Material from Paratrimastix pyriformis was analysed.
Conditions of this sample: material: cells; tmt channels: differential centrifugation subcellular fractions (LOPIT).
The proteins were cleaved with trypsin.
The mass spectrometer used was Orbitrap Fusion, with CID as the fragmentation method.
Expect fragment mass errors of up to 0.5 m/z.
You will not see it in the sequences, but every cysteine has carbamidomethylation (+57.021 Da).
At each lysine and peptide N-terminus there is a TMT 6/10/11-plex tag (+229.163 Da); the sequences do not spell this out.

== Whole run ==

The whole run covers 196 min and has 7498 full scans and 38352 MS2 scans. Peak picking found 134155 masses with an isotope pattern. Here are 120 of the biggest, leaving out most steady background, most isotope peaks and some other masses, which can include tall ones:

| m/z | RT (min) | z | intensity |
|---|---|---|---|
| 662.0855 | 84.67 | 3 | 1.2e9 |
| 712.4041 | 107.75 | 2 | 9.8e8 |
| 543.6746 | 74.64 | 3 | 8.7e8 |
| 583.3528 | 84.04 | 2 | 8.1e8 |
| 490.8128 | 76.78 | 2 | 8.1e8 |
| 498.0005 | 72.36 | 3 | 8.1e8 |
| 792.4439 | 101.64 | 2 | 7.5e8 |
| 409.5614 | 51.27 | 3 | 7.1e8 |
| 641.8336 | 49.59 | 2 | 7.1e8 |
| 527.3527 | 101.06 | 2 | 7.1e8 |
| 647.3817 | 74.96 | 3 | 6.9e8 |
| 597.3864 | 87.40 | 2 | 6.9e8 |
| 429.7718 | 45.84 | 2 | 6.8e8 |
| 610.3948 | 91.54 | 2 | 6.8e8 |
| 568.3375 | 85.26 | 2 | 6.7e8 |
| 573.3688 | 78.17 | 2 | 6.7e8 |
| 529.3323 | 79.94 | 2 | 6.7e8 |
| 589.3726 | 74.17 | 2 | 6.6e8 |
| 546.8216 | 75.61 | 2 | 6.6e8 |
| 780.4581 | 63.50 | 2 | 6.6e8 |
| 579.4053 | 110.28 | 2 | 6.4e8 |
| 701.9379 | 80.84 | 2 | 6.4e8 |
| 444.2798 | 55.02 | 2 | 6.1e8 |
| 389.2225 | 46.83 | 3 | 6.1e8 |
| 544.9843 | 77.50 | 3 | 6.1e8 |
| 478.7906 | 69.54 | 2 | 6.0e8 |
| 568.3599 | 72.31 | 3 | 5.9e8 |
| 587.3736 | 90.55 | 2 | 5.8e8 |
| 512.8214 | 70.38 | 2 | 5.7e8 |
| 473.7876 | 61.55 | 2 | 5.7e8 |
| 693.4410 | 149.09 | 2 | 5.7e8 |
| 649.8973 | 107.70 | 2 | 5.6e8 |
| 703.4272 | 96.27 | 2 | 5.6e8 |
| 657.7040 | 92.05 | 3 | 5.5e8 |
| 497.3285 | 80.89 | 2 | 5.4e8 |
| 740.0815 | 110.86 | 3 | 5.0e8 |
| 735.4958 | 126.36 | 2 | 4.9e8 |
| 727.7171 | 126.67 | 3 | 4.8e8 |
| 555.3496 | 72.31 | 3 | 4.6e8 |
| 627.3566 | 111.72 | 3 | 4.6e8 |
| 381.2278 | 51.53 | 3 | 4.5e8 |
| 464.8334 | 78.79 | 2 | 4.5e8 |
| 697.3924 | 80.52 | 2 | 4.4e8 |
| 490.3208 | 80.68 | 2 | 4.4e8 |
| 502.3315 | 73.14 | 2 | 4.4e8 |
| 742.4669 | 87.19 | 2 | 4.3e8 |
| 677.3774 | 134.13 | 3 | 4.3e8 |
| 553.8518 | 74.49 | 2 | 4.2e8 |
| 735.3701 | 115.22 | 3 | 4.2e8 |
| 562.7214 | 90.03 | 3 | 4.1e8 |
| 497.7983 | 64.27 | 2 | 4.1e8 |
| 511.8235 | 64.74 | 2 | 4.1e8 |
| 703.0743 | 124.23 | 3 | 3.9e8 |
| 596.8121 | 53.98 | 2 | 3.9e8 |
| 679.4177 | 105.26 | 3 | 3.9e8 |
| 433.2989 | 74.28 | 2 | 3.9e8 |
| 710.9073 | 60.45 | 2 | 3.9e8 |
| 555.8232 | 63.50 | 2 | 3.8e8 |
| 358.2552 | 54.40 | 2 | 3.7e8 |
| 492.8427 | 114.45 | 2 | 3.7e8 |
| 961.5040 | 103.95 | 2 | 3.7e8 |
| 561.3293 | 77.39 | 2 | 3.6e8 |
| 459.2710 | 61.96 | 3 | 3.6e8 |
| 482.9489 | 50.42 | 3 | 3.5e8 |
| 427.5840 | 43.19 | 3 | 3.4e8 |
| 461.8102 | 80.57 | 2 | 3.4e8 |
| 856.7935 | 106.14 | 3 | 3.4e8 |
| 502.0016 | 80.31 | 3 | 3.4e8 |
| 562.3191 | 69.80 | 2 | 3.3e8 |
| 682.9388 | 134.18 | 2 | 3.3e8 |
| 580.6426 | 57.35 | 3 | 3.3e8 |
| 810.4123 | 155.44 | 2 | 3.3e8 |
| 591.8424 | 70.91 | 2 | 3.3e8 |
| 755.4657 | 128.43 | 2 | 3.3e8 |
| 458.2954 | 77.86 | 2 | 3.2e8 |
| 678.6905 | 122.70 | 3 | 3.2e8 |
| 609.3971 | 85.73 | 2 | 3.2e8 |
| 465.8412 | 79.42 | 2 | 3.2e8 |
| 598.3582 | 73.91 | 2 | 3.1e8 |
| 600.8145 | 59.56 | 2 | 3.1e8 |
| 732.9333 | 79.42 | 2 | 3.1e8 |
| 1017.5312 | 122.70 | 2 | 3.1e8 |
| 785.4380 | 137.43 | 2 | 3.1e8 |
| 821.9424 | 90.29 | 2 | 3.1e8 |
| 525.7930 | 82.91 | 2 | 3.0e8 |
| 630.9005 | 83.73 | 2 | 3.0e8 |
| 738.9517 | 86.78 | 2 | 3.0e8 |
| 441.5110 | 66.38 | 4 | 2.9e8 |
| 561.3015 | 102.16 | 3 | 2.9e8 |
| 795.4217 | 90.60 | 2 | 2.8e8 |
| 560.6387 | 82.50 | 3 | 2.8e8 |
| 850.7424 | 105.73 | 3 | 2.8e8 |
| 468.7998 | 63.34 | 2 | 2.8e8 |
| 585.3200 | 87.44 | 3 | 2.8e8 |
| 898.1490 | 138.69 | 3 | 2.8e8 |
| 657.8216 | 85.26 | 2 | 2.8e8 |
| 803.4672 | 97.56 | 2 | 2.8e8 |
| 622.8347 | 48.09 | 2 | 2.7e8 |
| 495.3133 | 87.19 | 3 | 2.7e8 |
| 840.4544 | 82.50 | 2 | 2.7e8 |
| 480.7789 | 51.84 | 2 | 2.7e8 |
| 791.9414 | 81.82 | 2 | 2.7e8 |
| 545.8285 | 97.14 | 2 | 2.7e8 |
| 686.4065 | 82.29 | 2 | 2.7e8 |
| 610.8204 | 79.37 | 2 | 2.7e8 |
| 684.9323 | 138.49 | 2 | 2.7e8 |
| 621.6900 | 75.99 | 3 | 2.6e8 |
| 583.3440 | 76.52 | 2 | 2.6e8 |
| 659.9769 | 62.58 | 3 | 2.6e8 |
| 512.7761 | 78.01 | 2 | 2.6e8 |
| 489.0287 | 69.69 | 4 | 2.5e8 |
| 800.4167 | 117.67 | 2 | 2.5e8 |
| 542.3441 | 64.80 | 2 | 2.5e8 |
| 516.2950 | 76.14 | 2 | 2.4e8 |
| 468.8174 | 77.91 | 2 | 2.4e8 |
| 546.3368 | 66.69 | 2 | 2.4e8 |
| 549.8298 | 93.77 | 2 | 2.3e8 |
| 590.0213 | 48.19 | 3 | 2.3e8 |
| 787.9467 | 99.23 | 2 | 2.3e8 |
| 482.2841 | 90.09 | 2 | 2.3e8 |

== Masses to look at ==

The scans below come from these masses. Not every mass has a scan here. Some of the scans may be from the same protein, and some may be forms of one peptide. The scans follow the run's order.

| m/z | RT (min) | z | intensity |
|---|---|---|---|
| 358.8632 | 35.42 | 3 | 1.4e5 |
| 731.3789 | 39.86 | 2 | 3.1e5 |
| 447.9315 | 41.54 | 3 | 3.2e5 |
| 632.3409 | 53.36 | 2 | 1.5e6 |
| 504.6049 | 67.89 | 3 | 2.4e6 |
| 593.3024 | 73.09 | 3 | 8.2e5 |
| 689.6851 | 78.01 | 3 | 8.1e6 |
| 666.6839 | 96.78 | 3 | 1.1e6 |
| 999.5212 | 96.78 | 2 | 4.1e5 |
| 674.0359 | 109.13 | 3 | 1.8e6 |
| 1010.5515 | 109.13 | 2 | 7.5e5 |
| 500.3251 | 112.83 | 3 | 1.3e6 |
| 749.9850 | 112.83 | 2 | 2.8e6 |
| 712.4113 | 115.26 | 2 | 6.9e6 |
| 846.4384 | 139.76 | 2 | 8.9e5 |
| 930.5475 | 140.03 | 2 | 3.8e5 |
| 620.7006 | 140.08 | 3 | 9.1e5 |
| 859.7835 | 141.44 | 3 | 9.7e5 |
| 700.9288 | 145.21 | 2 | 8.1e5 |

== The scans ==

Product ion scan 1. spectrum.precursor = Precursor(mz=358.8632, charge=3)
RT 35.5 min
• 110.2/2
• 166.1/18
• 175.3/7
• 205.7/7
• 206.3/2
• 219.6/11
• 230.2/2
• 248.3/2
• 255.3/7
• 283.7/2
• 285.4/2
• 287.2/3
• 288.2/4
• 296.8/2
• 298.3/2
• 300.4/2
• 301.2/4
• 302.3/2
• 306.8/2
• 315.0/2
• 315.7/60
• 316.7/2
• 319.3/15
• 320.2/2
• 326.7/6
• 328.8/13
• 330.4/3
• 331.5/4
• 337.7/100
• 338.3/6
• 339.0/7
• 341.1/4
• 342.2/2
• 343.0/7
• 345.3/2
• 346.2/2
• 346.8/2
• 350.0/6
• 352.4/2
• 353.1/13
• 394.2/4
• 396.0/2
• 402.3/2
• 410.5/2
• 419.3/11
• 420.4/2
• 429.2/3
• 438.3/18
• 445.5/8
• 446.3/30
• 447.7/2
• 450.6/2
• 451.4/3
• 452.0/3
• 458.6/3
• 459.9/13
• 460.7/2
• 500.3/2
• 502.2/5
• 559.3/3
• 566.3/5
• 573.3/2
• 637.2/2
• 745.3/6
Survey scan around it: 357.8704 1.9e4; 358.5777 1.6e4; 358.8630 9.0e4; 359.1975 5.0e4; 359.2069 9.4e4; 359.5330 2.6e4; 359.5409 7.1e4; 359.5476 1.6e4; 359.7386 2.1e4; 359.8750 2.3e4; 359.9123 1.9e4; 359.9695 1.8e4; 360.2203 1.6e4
Proposed peptides: {"AHAM[Oxidation]MLR": "firm"}
From: Cullin-associated NEDD8-dissociated protein 1 (PAPYR_1660, A0ABQ8UUC3)
Matched peaks: immonium H 110.2, y1 175.3, b2 2+ 219.6, y2 288.2, b1 301.2, y5 2+ 319.3, b4 2+ 328.8, prec-H2O 3+ 353.1, b5 2+ 394.2, y3 419.3, y3 13C 420.4, b2 438.3, y4 566.3

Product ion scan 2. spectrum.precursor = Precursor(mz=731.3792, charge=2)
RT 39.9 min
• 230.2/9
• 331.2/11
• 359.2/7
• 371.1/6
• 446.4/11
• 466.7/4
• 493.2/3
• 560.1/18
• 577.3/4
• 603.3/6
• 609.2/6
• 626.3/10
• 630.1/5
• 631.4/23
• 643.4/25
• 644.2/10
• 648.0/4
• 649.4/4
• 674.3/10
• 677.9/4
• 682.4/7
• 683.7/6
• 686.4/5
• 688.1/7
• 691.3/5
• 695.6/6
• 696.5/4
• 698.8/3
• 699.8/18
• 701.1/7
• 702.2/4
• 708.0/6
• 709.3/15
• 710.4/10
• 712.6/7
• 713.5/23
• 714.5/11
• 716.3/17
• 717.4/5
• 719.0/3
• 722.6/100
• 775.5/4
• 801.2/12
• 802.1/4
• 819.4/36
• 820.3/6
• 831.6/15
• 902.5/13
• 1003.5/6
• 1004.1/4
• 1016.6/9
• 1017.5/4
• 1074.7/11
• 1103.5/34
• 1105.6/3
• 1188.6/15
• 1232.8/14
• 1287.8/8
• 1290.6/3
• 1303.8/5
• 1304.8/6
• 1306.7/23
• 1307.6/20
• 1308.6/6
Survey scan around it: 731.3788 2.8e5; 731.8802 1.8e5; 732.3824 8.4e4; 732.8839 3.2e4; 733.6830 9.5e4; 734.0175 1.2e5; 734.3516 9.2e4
Proposed peptides: {"ESNATSPSANVR": "firm"}
From: Cullin-associated NEDD8-dissociated protein 1 (PAPYR_1660, A0ABQ8UUC3)
Matched peaks: a1 331.2, b1 359.2, b2 446.4, b3 560.1, a4 603.3, y6-NH3 626.3, b4 631.4, y6 643.4, y7-NH3 713.5, prec-H2O 2+ 722.6, b6 819.4, b6 13C 820.3, y8 831.6, y9 902.5, b8 1003.5, y10 1016.6, y10 13C 1017.5, b9 1074.7, y11 1103.5, b10 1188.6, b11 1287.8

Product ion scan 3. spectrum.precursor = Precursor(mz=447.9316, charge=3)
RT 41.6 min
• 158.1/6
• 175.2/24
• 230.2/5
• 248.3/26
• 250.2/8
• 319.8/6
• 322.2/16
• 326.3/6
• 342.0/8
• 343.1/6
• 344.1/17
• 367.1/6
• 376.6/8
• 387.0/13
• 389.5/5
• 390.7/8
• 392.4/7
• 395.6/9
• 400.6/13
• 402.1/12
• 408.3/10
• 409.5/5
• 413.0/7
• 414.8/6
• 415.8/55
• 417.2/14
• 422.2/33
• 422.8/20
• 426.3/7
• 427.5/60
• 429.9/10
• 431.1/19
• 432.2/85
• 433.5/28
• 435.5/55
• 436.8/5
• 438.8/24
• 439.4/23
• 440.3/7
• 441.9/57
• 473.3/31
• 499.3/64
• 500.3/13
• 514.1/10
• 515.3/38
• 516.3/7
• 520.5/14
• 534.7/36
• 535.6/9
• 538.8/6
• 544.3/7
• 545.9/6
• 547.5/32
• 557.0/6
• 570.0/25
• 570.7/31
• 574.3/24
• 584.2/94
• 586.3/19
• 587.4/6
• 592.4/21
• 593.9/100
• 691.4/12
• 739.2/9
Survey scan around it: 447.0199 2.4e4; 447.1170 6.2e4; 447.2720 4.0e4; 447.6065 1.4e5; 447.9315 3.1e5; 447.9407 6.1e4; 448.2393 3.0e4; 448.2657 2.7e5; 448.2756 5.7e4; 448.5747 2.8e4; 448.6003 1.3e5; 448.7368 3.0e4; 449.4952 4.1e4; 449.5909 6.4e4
Proposed peptides: {"NEITRPGAVR": "firm"}
From: Cullin-associated NEDD8-dissociated protein 1 (PAPYR_1660, A0ABQ8UUC3)
Matched peaks: y1-NH3 158.1, y1 175.2, y5 2+ 250.2, b1 344.1, y4 402.1, b5 2+ 422.2, y8 2+ 435.5, prec-H2O 3+ 441.9, b2 473.3, y5 or b7 2+ 499.3, b8 2+ 534.7, b9 2+ 584.2, b3 586.3, b3 13C 587.4

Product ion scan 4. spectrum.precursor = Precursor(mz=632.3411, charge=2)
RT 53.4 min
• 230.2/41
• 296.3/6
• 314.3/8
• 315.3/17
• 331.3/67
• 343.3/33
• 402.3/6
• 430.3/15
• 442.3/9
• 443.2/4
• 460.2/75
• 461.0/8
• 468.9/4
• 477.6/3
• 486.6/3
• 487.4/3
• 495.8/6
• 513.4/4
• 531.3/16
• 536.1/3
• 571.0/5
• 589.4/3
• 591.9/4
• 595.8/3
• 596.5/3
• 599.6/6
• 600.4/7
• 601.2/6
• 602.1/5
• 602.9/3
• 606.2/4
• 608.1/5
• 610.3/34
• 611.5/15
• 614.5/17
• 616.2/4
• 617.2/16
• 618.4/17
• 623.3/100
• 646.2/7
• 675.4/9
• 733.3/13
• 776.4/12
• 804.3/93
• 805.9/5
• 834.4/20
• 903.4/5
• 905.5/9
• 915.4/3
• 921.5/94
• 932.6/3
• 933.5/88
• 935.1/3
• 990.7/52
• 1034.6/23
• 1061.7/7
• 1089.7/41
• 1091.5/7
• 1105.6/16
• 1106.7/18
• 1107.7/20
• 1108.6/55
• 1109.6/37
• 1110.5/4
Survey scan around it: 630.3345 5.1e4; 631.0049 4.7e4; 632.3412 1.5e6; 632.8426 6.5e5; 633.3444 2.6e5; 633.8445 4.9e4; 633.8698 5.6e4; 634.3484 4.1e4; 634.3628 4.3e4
Proposed peptides: {"LSTSGEEGVR": "firm"}
From: Cullin-associated NEDD8-dissociated protein 1 (PAPYR_1660, A0ABQ8UUC3)
Matched peaks: y3-NH3 314.3, a1 315.3, y3 331.3, b1 343.3, a2 402.3, b2 430.3, y4-H2O 442.3, y4 460.2, y4 13C 461.0, b3-H2O 513.4, b3 531.3, y5 589.4, b4-H2O 600.4, b4 618.4, prec-H2O 2+ 623.3, b5 675.4, y7 733.3, a6 776.4, b6 804.3, y8 834.4, y9-H2O 903.4, a7 905.5, b7-H2O 915.4, y9 921.5, b7 933.5, b8 990.7, a9 1061.7, b9 1089.7

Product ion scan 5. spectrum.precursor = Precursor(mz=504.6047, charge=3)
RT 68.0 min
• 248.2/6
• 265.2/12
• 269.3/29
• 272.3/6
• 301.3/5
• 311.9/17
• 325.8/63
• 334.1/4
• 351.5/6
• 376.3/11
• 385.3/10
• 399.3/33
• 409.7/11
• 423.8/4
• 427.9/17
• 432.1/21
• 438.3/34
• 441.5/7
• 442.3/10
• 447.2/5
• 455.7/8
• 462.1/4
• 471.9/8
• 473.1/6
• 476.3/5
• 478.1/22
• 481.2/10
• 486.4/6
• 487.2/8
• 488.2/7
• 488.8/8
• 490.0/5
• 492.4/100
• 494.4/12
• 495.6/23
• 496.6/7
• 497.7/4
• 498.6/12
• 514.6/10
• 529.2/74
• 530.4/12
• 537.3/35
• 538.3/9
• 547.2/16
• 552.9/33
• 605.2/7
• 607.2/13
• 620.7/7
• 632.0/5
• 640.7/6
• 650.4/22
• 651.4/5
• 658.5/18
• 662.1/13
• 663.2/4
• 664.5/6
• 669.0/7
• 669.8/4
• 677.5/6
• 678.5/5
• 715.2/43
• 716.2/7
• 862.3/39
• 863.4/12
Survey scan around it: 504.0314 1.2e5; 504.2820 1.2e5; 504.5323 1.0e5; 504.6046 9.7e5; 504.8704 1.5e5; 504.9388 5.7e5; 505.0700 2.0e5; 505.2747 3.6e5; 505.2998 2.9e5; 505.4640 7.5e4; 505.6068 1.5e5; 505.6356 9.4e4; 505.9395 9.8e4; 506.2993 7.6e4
Proposed peptides: {"AHVLFGEPCPR": "firm"}
From: Alpha-glucosidase 2 (PAPYR_2703, A0ABQ8UNW1)
Matched peaks: y4 2+ 265.2, b3 2+ 269.3, y2 272.3, b1 301.3, b4 2+ 325.8, b5 2+ 399.3, b6 2+ 427.9, y3 432.1, b2 438.3, b7 2+ 492.4, prec-H2O 3+ 498.6, y4 529.2, y4 13C 530.4, b3 537.3, b3 13C 538.3, b9 2+ 620.7, b4 650.4, b4 13C 651.4, y6 715.2, y6 13C 716.2, y7 862.3, y7 13C 863.4

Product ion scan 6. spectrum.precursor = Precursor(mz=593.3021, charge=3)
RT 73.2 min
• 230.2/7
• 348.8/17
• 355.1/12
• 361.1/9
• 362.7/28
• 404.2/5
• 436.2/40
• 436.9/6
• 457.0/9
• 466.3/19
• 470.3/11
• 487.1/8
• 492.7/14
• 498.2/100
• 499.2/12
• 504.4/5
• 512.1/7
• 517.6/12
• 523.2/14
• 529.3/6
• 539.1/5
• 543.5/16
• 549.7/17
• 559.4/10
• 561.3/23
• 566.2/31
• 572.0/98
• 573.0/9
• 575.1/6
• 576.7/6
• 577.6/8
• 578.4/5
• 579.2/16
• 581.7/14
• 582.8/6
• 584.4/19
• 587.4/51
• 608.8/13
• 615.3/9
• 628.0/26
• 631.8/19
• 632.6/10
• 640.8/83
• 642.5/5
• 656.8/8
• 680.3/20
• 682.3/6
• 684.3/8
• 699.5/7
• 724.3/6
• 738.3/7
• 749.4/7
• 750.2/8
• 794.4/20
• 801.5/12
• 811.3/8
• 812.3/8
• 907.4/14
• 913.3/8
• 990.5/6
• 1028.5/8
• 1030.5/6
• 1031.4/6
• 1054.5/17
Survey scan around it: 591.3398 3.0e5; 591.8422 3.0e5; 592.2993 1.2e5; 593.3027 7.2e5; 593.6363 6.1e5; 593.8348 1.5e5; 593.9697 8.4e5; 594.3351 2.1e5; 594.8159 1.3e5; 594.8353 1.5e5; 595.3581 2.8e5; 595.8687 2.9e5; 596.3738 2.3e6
Proposed peptides: {"MHPEM[Oxidation]LNTLYQR": "firm"}
From: Cullin-associated NEDD8-dissociated protein 1 (PAPYR_1660, A0ABQ8UUC3)
Matched peaks: b1 361.1, b4 2+ 362.7, b5 2+ 436.2, y3 466.3, a2 470.3, b6 2+ 492.7, b2 498.2, b2 13C 499.2, b7 2+ 549.7, y4-H2O 561.3, y4 579.2, prec-H2O 3+ 587.4, y10-H2O 2+ 631.8, y10 2+ 640.8, b9 2+ 656.8, y5 680.3, b4 724.3, b10 2+ 738.3, y6 794.4, y7 907.4, y8 1054.5

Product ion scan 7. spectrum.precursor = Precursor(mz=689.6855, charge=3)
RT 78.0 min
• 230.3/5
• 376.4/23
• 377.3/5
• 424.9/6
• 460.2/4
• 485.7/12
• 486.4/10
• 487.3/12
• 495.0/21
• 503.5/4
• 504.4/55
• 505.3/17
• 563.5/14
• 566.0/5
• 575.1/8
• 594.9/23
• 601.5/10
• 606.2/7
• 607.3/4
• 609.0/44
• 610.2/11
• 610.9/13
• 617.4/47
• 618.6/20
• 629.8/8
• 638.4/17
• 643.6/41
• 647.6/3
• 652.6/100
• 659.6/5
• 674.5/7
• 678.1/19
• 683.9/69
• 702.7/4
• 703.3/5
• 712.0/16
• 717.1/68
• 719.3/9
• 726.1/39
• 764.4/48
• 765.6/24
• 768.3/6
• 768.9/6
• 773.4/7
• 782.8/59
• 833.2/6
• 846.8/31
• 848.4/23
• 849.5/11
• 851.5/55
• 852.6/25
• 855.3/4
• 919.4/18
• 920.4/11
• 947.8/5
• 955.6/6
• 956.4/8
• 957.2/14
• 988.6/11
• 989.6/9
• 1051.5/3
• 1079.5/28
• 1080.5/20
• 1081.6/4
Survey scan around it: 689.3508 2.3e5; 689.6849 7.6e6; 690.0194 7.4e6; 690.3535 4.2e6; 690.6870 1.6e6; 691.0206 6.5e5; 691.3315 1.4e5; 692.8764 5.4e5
Proposed peptides: {"ESCIEACHSFIQK": "firm"}
From: Cullin-associated NEDD8-dissociated protein 1 (PAPYR_1660, A0ABQ8UUC3)
Matched peaks: y1 376.4, y1 13C 377.3, b6 2+ 460.2, y2-NH3 487.3, y6 2+ 495.0, y2 504.4, y2 13C 505.3, y7 2+ 575.1, y8-H2O 2+ 601.5, b3 606.2, b8 2+ 609.0, y3 617.4, y3 13C 618.6, b9-H2O 2+ 643.6, b9 2+ 652.6, prec-H2O 3+ 683.9, b4 719.3, b10 2+ 726.1, y4 764.4, y4 13C 765.6, b11-H2O 2+ 773.4, b11 2+ 782.8, b12 2+ 846.8, b5 848.4, b5 13C 849.5, y5 851.5, y5 13C 852.6, b6 919.4, b6 13C 920.4, y6 988.6, b7 1079.5, b7 13C 1080.5

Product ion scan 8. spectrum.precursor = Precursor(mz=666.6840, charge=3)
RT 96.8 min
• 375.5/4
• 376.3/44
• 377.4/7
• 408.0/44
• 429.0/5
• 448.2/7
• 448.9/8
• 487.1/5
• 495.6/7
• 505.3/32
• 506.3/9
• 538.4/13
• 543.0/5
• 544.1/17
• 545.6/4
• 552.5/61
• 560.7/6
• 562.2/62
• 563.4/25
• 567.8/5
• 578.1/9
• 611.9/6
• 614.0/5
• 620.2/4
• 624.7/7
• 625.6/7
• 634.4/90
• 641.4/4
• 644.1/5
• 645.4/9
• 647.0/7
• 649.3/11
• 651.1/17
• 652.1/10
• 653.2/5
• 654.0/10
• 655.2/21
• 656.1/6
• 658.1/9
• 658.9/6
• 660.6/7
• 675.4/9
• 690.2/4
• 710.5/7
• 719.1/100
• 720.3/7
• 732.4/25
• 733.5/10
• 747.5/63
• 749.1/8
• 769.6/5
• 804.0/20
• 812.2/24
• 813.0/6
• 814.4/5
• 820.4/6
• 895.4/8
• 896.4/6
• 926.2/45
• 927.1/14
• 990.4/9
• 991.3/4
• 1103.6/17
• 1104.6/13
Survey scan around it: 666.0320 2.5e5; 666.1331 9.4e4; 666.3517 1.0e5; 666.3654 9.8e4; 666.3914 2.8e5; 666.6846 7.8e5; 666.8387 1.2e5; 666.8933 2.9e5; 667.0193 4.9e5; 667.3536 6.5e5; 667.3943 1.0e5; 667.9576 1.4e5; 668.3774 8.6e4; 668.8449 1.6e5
Proposed peptides: {"CNSVQDGIYGLGEK": "firm"}
From: Alpha-glucosidase 2 (PAPYR_2703, A0ABQ8UNW1)
Matched peaks: y1 376.3, y1 13C 377.4, y2 505.3, y2 13C 506.3, b8 2+ 552.5, y3 562.2, y3 13C 563.4, y10 2+ 655.2, y4 675.4, b4 690.2, b11 2+ 719.1, y5 732.4, y5 13C 733.5, b12 2+ 747.5, b13 2+ 812.2, y6 895.4, b7 990.4, b7 13C 991.3, b8 1103.6, b8 13C 1104.6

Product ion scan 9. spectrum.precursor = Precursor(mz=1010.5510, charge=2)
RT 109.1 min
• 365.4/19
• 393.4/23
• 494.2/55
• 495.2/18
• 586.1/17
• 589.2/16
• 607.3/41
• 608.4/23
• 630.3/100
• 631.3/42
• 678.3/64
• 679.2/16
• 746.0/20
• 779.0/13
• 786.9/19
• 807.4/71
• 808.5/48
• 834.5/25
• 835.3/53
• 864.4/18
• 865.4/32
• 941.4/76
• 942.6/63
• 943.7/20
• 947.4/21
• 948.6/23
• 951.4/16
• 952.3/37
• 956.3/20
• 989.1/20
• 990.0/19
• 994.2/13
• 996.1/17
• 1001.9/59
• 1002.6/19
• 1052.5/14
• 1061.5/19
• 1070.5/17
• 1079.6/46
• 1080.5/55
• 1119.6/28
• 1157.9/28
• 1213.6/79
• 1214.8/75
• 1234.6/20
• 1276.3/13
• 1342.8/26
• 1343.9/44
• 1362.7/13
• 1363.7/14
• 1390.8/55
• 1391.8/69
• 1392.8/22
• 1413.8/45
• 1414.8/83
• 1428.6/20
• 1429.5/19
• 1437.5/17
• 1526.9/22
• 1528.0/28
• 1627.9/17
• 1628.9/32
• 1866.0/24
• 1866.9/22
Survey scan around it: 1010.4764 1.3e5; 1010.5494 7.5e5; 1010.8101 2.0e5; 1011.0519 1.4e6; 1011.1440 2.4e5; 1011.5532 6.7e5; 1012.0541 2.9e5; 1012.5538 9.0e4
Proposed peptides: {"YTIAEGSQPVDTVLAAR": "firm"}
From: Cullin-associated NEDD8-dissociated protein 1 (PAPYR_1660, A0ABQ8UUC3)
Matched peaks: b1 393.4, b2 494.2, b2 13C 495.2, b3-H2O 589.2, b3 607.3, y6 630.3, y6 13C 631.3, b4 678.3, b4 13C 679.2, b5 807.4, b5 13C 808.5, b6 864.4, y9 941.4, b7 951.4, prec-H2O 2+ 1001.9, y10-NH3 1052.5, b8-H2O 1061.5, b8 1079.6, y12 1213.6, y12 13C 1214.8, y13 1342.8, a11 1362.7, b11 1390.8, y14 1413.8, y15 1526.9, y16 1627.9

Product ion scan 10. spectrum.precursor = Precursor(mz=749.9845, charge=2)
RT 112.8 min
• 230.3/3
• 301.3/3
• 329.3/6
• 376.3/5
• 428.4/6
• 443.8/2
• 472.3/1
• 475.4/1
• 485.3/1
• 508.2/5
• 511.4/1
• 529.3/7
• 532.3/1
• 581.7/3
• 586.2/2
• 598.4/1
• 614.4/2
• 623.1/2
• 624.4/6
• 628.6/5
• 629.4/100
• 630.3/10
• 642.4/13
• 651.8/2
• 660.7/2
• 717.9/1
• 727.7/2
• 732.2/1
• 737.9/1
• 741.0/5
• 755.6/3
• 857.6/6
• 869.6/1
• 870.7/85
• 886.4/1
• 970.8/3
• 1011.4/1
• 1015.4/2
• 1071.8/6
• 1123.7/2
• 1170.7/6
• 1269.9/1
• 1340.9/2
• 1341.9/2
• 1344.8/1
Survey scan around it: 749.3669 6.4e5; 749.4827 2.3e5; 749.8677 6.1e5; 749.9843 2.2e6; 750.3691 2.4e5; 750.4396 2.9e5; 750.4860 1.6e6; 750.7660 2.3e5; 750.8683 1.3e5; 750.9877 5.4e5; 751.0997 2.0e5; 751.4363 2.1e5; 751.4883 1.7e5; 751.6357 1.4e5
Proposed peptides: {"VVTIIDPGVK": "firm"}
From: Alpha-glucosidase 2 (PAPYR_2703, A0ABQ8UNW1)
Matched peaks: a1 301.3, b1 329.3, y1 376.3, b2 428.4, y2 475.4, b3 529.3, b4-H2O 624.4, y4 629.4, y4 13C 630.3, b4 642.4, prec-H2O 2+ 741.0, b5 755.6, y6 857.6, b6 870.7, y7 970.8, y8 1071.8, b9 1123.7, y9 1170.7

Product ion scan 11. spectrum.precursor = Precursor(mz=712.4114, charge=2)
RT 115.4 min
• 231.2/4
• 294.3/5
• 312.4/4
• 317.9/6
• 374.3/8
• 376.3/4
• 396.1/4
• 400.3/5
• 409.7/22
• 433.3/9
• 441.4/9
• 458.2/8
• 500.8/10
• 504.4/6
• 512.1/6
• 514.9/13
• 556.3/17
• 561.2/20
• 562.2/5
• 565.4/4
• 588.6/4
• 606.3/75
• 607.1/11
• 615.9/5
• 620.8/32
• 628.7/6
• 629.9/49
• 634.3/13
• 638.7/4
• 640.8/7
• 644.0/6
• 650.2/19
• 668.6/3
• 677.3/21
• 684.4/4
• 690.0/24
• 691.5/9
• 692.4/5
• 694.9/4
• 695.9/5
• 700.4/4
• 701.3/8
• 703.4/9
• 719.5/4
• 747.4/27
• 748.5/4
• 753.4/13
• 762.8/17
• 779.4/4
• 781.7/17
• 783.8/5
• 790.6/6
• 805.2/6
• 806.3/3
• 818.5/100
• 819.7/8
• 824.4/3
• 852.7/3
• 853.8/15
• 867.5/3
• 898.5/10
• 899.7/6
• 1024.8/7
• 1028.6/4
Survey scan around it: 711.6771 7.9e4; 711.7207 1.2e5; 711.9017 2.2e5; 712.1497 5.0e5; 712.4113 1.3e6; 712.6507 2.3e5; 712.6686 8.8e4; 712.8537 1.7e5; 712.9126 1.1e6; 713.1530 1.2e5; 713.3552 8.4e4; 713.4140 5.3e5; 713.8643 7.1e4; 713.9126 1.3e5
Proposed peptides: {"VAPHLAPITEF": "firm"}
From: Cullin-associated NEDD8-dissociated protein 1 (PAPYR_1660, A0ABQ8UUC3)
Matched peaks: y3 396.1, b2 400.3, b6 2+ 409.7, b8 2+ 514.9, y5 606.3, y5 13C 607.1, b10-H2O 2+ 620.8, b10 2+ 629.9, b4 634.3, y6 677.3, prec-H2O 2+ 703.4, b5 747.4, b5 13C 748.5, b6 818.5, b8 1028.6

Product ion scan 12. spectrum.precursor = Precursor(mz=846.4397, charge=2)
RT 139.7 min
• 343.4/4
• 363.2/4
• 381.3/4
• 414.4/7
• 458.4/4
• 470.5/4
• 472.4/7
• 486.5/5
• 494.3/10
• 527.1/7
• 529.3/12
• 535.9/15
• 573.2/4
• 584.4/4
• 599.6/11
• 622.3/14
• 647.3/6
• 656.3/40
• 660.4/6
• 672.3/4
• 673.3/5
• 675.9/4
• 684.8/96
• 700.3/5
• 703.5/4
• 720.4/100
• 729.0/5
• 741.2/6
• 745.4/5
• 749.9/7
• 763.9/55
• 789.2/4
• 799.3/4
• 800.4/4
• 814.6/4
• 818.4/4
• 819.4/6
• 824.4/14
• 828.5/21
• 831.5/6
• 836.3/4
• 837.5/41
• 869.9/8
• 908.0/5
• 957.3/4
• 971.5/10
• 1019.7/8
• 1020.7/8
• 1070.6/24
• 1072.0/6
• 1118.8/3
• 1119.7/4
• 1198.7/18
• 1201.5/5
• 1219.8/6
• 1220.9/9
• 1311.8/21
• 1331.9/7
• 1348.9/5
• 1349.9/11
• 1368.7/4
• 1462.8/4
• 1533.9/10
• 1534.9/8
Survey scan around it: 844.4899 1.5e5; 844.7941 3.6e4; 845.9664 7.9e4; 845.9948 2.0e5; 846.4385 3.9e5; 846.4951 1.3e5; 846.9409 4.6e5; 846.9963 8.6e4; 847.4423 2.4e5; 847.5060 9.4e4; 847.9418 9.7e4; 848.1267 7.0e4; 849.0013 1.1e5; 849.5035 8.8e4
Proposed peptides: {"LDAPSEEVQLGASF": "firm"}
From: Cullin-associated NEDD8-dissociated protein 1 (PAPYR_1660, A0ABQ8UUC3)
Matched peaks: b1 343.4, y4-H2O 363.2, y4 381.3, b2 458.4, y5 494.3, b3 529.3, y6 622.3, y7-H2O 703.5, a6 814.6, b6-H2O 824.4, prec-H2O 2+ 837.5, b7 971.5, b8 1070.6, b9 1198.7, b10 1311.8, y13 1349.9, b11 1368.7

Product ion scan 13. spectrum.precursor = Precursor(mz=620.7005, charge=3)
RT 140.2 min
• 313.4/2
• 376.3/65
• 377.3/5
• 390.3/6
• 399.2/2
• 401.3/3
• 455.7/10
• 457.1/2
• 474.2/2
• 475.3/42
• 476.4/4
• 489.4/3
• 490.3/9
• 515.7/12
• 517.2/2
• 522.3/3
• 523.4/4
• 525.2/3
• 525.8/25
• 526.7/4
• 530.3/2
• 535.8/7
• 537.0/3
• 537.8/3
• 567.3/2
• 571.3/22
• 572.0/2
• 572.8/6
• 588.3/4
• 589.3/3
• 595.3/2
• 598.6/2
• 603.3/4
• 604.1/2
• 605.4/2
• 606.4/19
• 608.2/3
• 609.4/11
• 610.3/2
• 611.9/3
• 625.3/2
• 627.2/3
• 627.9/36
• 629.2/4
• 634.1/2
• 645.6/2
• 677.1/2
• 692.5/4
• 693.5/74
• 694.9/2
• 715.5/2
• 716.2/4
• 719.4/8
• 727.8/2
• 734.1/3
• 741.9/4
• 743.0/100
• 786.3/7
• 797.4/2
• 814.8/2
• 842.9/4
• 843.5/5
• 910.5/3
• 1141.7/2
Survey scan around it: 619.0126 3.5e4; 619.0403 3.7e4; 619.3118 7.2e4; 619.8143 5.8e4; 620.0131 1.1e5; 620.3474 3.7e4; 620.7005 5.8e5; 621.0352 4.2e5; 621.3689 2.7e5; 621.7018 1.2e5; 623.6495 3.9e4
Proposed peptides: {"AGPAVTALCALMVK": "firm"}
From: Cullin-associated NEDD8-dissociated protein 1 (PAPYR_1660, A0ABQ8UUC3)
Matched peaks: y1 376.3, y1 13C 377.3, b8 2+ 455.7, y2 475.3, y2 13C 476.4, b9 2+ 535.8, b10 2+ 571.3, y3 606.4, y9-H2O 2+ 609.4, b5 625.3, b11 2+ 627.9, b12 2+ 693.5, y4 719.4, b13 2+ 743.0, b8 910.5, b10 1141.7

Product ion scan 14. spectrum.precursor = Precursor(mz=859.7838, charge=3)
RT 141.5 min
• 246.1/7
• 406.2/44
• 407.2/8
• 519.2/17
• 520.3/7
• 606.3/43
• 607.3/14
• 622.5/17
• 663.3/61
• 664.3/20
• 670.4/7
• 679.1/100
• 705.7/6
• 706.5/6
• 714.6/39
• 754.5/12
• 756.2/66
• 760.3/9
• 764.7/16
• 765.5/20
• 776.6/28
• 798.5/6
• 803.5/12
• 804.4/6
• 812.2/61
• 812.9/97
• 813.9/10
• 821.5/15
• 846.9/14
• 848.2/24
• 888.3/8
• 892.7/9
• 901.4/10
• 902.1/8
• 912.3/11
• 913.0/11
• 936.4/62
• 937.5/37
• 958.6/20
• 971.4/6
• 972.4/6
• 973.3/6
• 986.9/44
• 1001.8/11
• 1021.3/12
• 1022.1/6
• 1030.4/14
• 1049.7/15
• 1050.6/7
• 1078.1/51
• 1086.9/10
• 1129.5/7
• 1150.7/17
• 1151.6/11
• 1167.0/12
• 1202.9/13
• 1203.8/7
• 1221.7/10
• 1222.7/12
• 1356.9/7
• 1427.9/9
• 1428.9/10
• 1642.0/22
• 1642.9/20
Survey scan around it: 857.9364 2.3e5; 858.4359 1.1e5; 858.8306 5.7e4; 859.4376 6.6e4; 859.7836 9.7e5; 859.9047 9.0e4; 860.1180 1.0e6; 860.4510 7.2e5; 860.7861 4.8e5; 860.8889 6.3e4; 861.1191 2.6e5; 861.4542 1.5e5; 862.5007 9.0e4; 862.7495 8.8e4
Proposed peptides: {"LGDQSGTIQNLATICLGSLCAR": "firm"}
From: Cullin-associated NEDD8-dissociated protein 1 (PAPYR_1660, A0ABQ8UUC3)
Matched peaks: y2 246.1, y3 406.2, y3 13C 407.2, y4 519.2, y4 13C 520.3, y5 606.3, y5 13C 607.3, b10 2+ 622.5, y6 663.3, y6 13C 664.3, b11 2+ 679.1, b12-H2O 2+ 705.7, b12 2+ 714.6, b13-H2O 2+ 756.2, y7 776.6, b14 2+ 821.5, b7 888.3, b15-H2O 2+ 892.7, b15 2+ 901.4, y8 936.4, y8 13C 937.5, b17 2+ 986.9, b8 1001.8, b18-H2O 2+ 1021.3, b18 2+ 1030.4, y9 1049.7, y9 13C 1050.6, b19 2+ 1086.9, b9 1129.5, y10 1150.7, y10 13C 1151.6, b20 2+ 1167.0, y11 1221.7, b11 1356.9, b12 1427.9, b12 13C 1428.9, b14 1642.0, b14 13C 1642.9

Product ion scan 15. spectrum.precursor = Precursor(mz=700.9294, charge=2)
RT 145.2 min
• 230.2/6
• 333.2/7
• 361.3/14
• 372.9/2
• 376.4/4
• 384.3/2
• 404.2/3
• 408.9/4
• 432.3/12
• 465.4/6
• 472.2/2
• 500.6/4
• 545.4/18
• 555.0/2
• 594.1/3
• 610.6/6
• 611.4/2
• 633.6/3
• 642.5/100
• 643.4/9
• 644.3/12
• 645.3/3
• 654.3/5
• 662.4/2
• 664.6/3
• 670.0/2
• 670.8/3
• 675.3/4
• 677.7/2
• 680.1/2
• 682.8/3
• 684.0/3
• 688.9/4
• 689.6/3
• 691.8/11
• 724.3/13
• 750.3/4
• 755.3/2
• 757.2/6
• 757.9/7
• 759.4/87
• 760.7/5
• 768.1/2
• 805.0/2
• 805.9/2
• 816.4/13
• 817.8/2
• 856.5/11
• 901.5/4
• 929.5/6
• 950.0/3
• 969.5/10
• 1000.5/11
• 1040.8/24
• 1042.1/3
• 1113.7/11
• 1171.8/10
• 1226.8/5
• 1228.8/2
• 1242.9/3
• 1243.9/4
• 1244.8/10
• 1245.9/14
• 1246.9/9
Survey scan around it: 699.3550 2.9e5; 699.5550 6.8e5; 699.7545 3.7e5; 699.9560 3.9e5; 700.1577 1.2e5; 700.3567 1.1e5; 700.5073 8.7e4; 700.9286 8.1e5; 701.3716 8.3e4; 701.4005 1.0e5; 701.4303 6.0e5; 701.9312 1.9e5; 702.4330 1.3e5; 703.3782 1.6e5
Proposed peptides: {"MALVDGLALLR": "firm"}
From: Cullin-associated NEDD8-dissociated protein 1 (PAPYR_1660, A0ABQ8UUC3)
Matched peaks: a1 333.2, b1 361.3, y3-NH3 384.3, a2 404.2, b2 432.3, y4 472.2, b3 545.4, y6 642.5, y6 13C 643.4, b4 644.3, b4 13C 645.3, prec-H2O 2+ 691.8, b5 759.4, b6 816.4, y8 856.5, a7 901.5, b7 929.5, y9 969.5, b8 1000.5, y10 1040.8, b9 1113.7, b10 1226.8

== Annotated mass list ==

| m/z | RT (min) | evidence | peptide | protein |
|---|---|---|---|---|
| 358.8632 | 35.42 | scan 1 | AHAM[Oxidation]MLR | Cullin-associated NEDD8-dissociated protein 1 (A0ABQ8UUC3) |
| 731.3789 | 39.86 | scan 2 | ESNATSPSANVR | Cullin-associated NEDD8-dissociated protein 1 (A0ABQ8UUC3) |
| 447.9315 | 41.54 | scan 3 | NEITRPGAVR | Cullin-associated NEDD8-dissociated protein 1 (A0ABQ8UUC3) |
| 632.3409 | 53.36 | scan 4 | LSTSGEEGVR | Cullin-associated NEDD8-dissociated protein 1 (A0ABQ8UUC3) |
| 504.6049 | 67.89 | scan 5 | AHVLFGEPCPR | Alpha-glucosidase 2 (A0ABQ8UNW1) |
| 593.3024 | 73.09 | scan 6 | MHPEM[Oxidation]LNTLYQR | Cullin-associated NEDD8-dissociated protein 1 (A0ABQ8UUC3) |
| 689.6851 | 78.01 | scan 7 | ESCIEACHSFIQK | Cullin-associated NEDD8-dissociated protein 1 (A0ABQ8UUC3) |
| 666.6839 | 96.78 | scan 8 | CNSVQDGIYGLGEK | Alpha-glucosidase 2 (A0ABQ8UNW1) |
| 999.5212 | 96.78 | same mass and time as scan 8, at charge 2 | CNSVQDGIYGLGEK | Alpha-glucosidase 2 (A0ABQ8UNW1) |
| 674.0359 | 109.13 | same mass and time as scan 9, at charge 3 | YTIAEGSQPVDTVLAAR | Cullin-associated NEDD8-dissociated protein 1 (A0ABQ8UUC3) |
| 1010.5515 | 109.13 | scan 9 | YTIAEGSQPVDTVLAAR | Cullin-associated NEDD8-dissociated protein 1 (A0ABQ8UUC3) |
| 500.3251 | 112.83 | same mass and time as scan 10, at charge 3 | VVTIIDPGVK | Alpha-glucosidase 2 (A0ABQ8UNW1) |
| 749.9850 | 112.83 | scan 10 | VVTIIDPGVK | Alpha-glucosidase 2 (A0ABQ8UNW1) |
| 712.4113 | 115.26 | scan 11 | VAPHLAPITEF | Cullin-associated NEDD8-dissociated protein 1 (A0ABQ8UUC3) |
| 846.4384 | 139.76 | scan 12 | LDAPSEEVQLGASF | Cullin-associated NEDD8-dissociated protein 1 (A0ABQ8UUC3) |
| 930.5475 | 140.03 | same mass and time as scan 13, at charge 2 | AGPAVTALCALMVK | Cullin-associated NEDD8-dissociated protein 1 (A0ABQ8UUC3) |
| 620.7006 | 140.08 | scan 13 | AGPAVTALCALMVK | Cullin-associated NEDD8-dissociated protein 1 (A0ABQ8UUC3) |
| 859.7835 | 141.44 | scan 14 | LGDQSGTIQNLATICLGSLCAR | Cullin-associated NEDD8-dissociated protein 1 (A0ABQ8UUC3) |
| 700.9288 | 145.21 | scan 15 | MALVDGLALLR | Cullin-associated NEDD8-dissociated protein 1 (A0ABQ8UUC3) |

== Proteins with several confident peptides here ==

- Scans 1, 2, 3, 4, 6, 7, 9, 11, 12, 13, 14 and 15: 12 peptides of Cullin-associated NEDD8-dissociated protein 1 (PAPYR_1660, A0ABQ8UUC3). These scans cover residues 61-82, 275-287, 293-303, 361-372, 409-419, 422-435, 623-632, 929-942, 1010-1019, 1042-1053, 1062-1078 and 1194-1200 of its 1309 residues.
- Scans 5, 8 and 10: 3 peptides of Alpha-glucosidase 2 (PAPYR_2703, A0ABQ8UNW1). These scans cover residues 141-154, 230-240 and 377-386 of its 905 residues.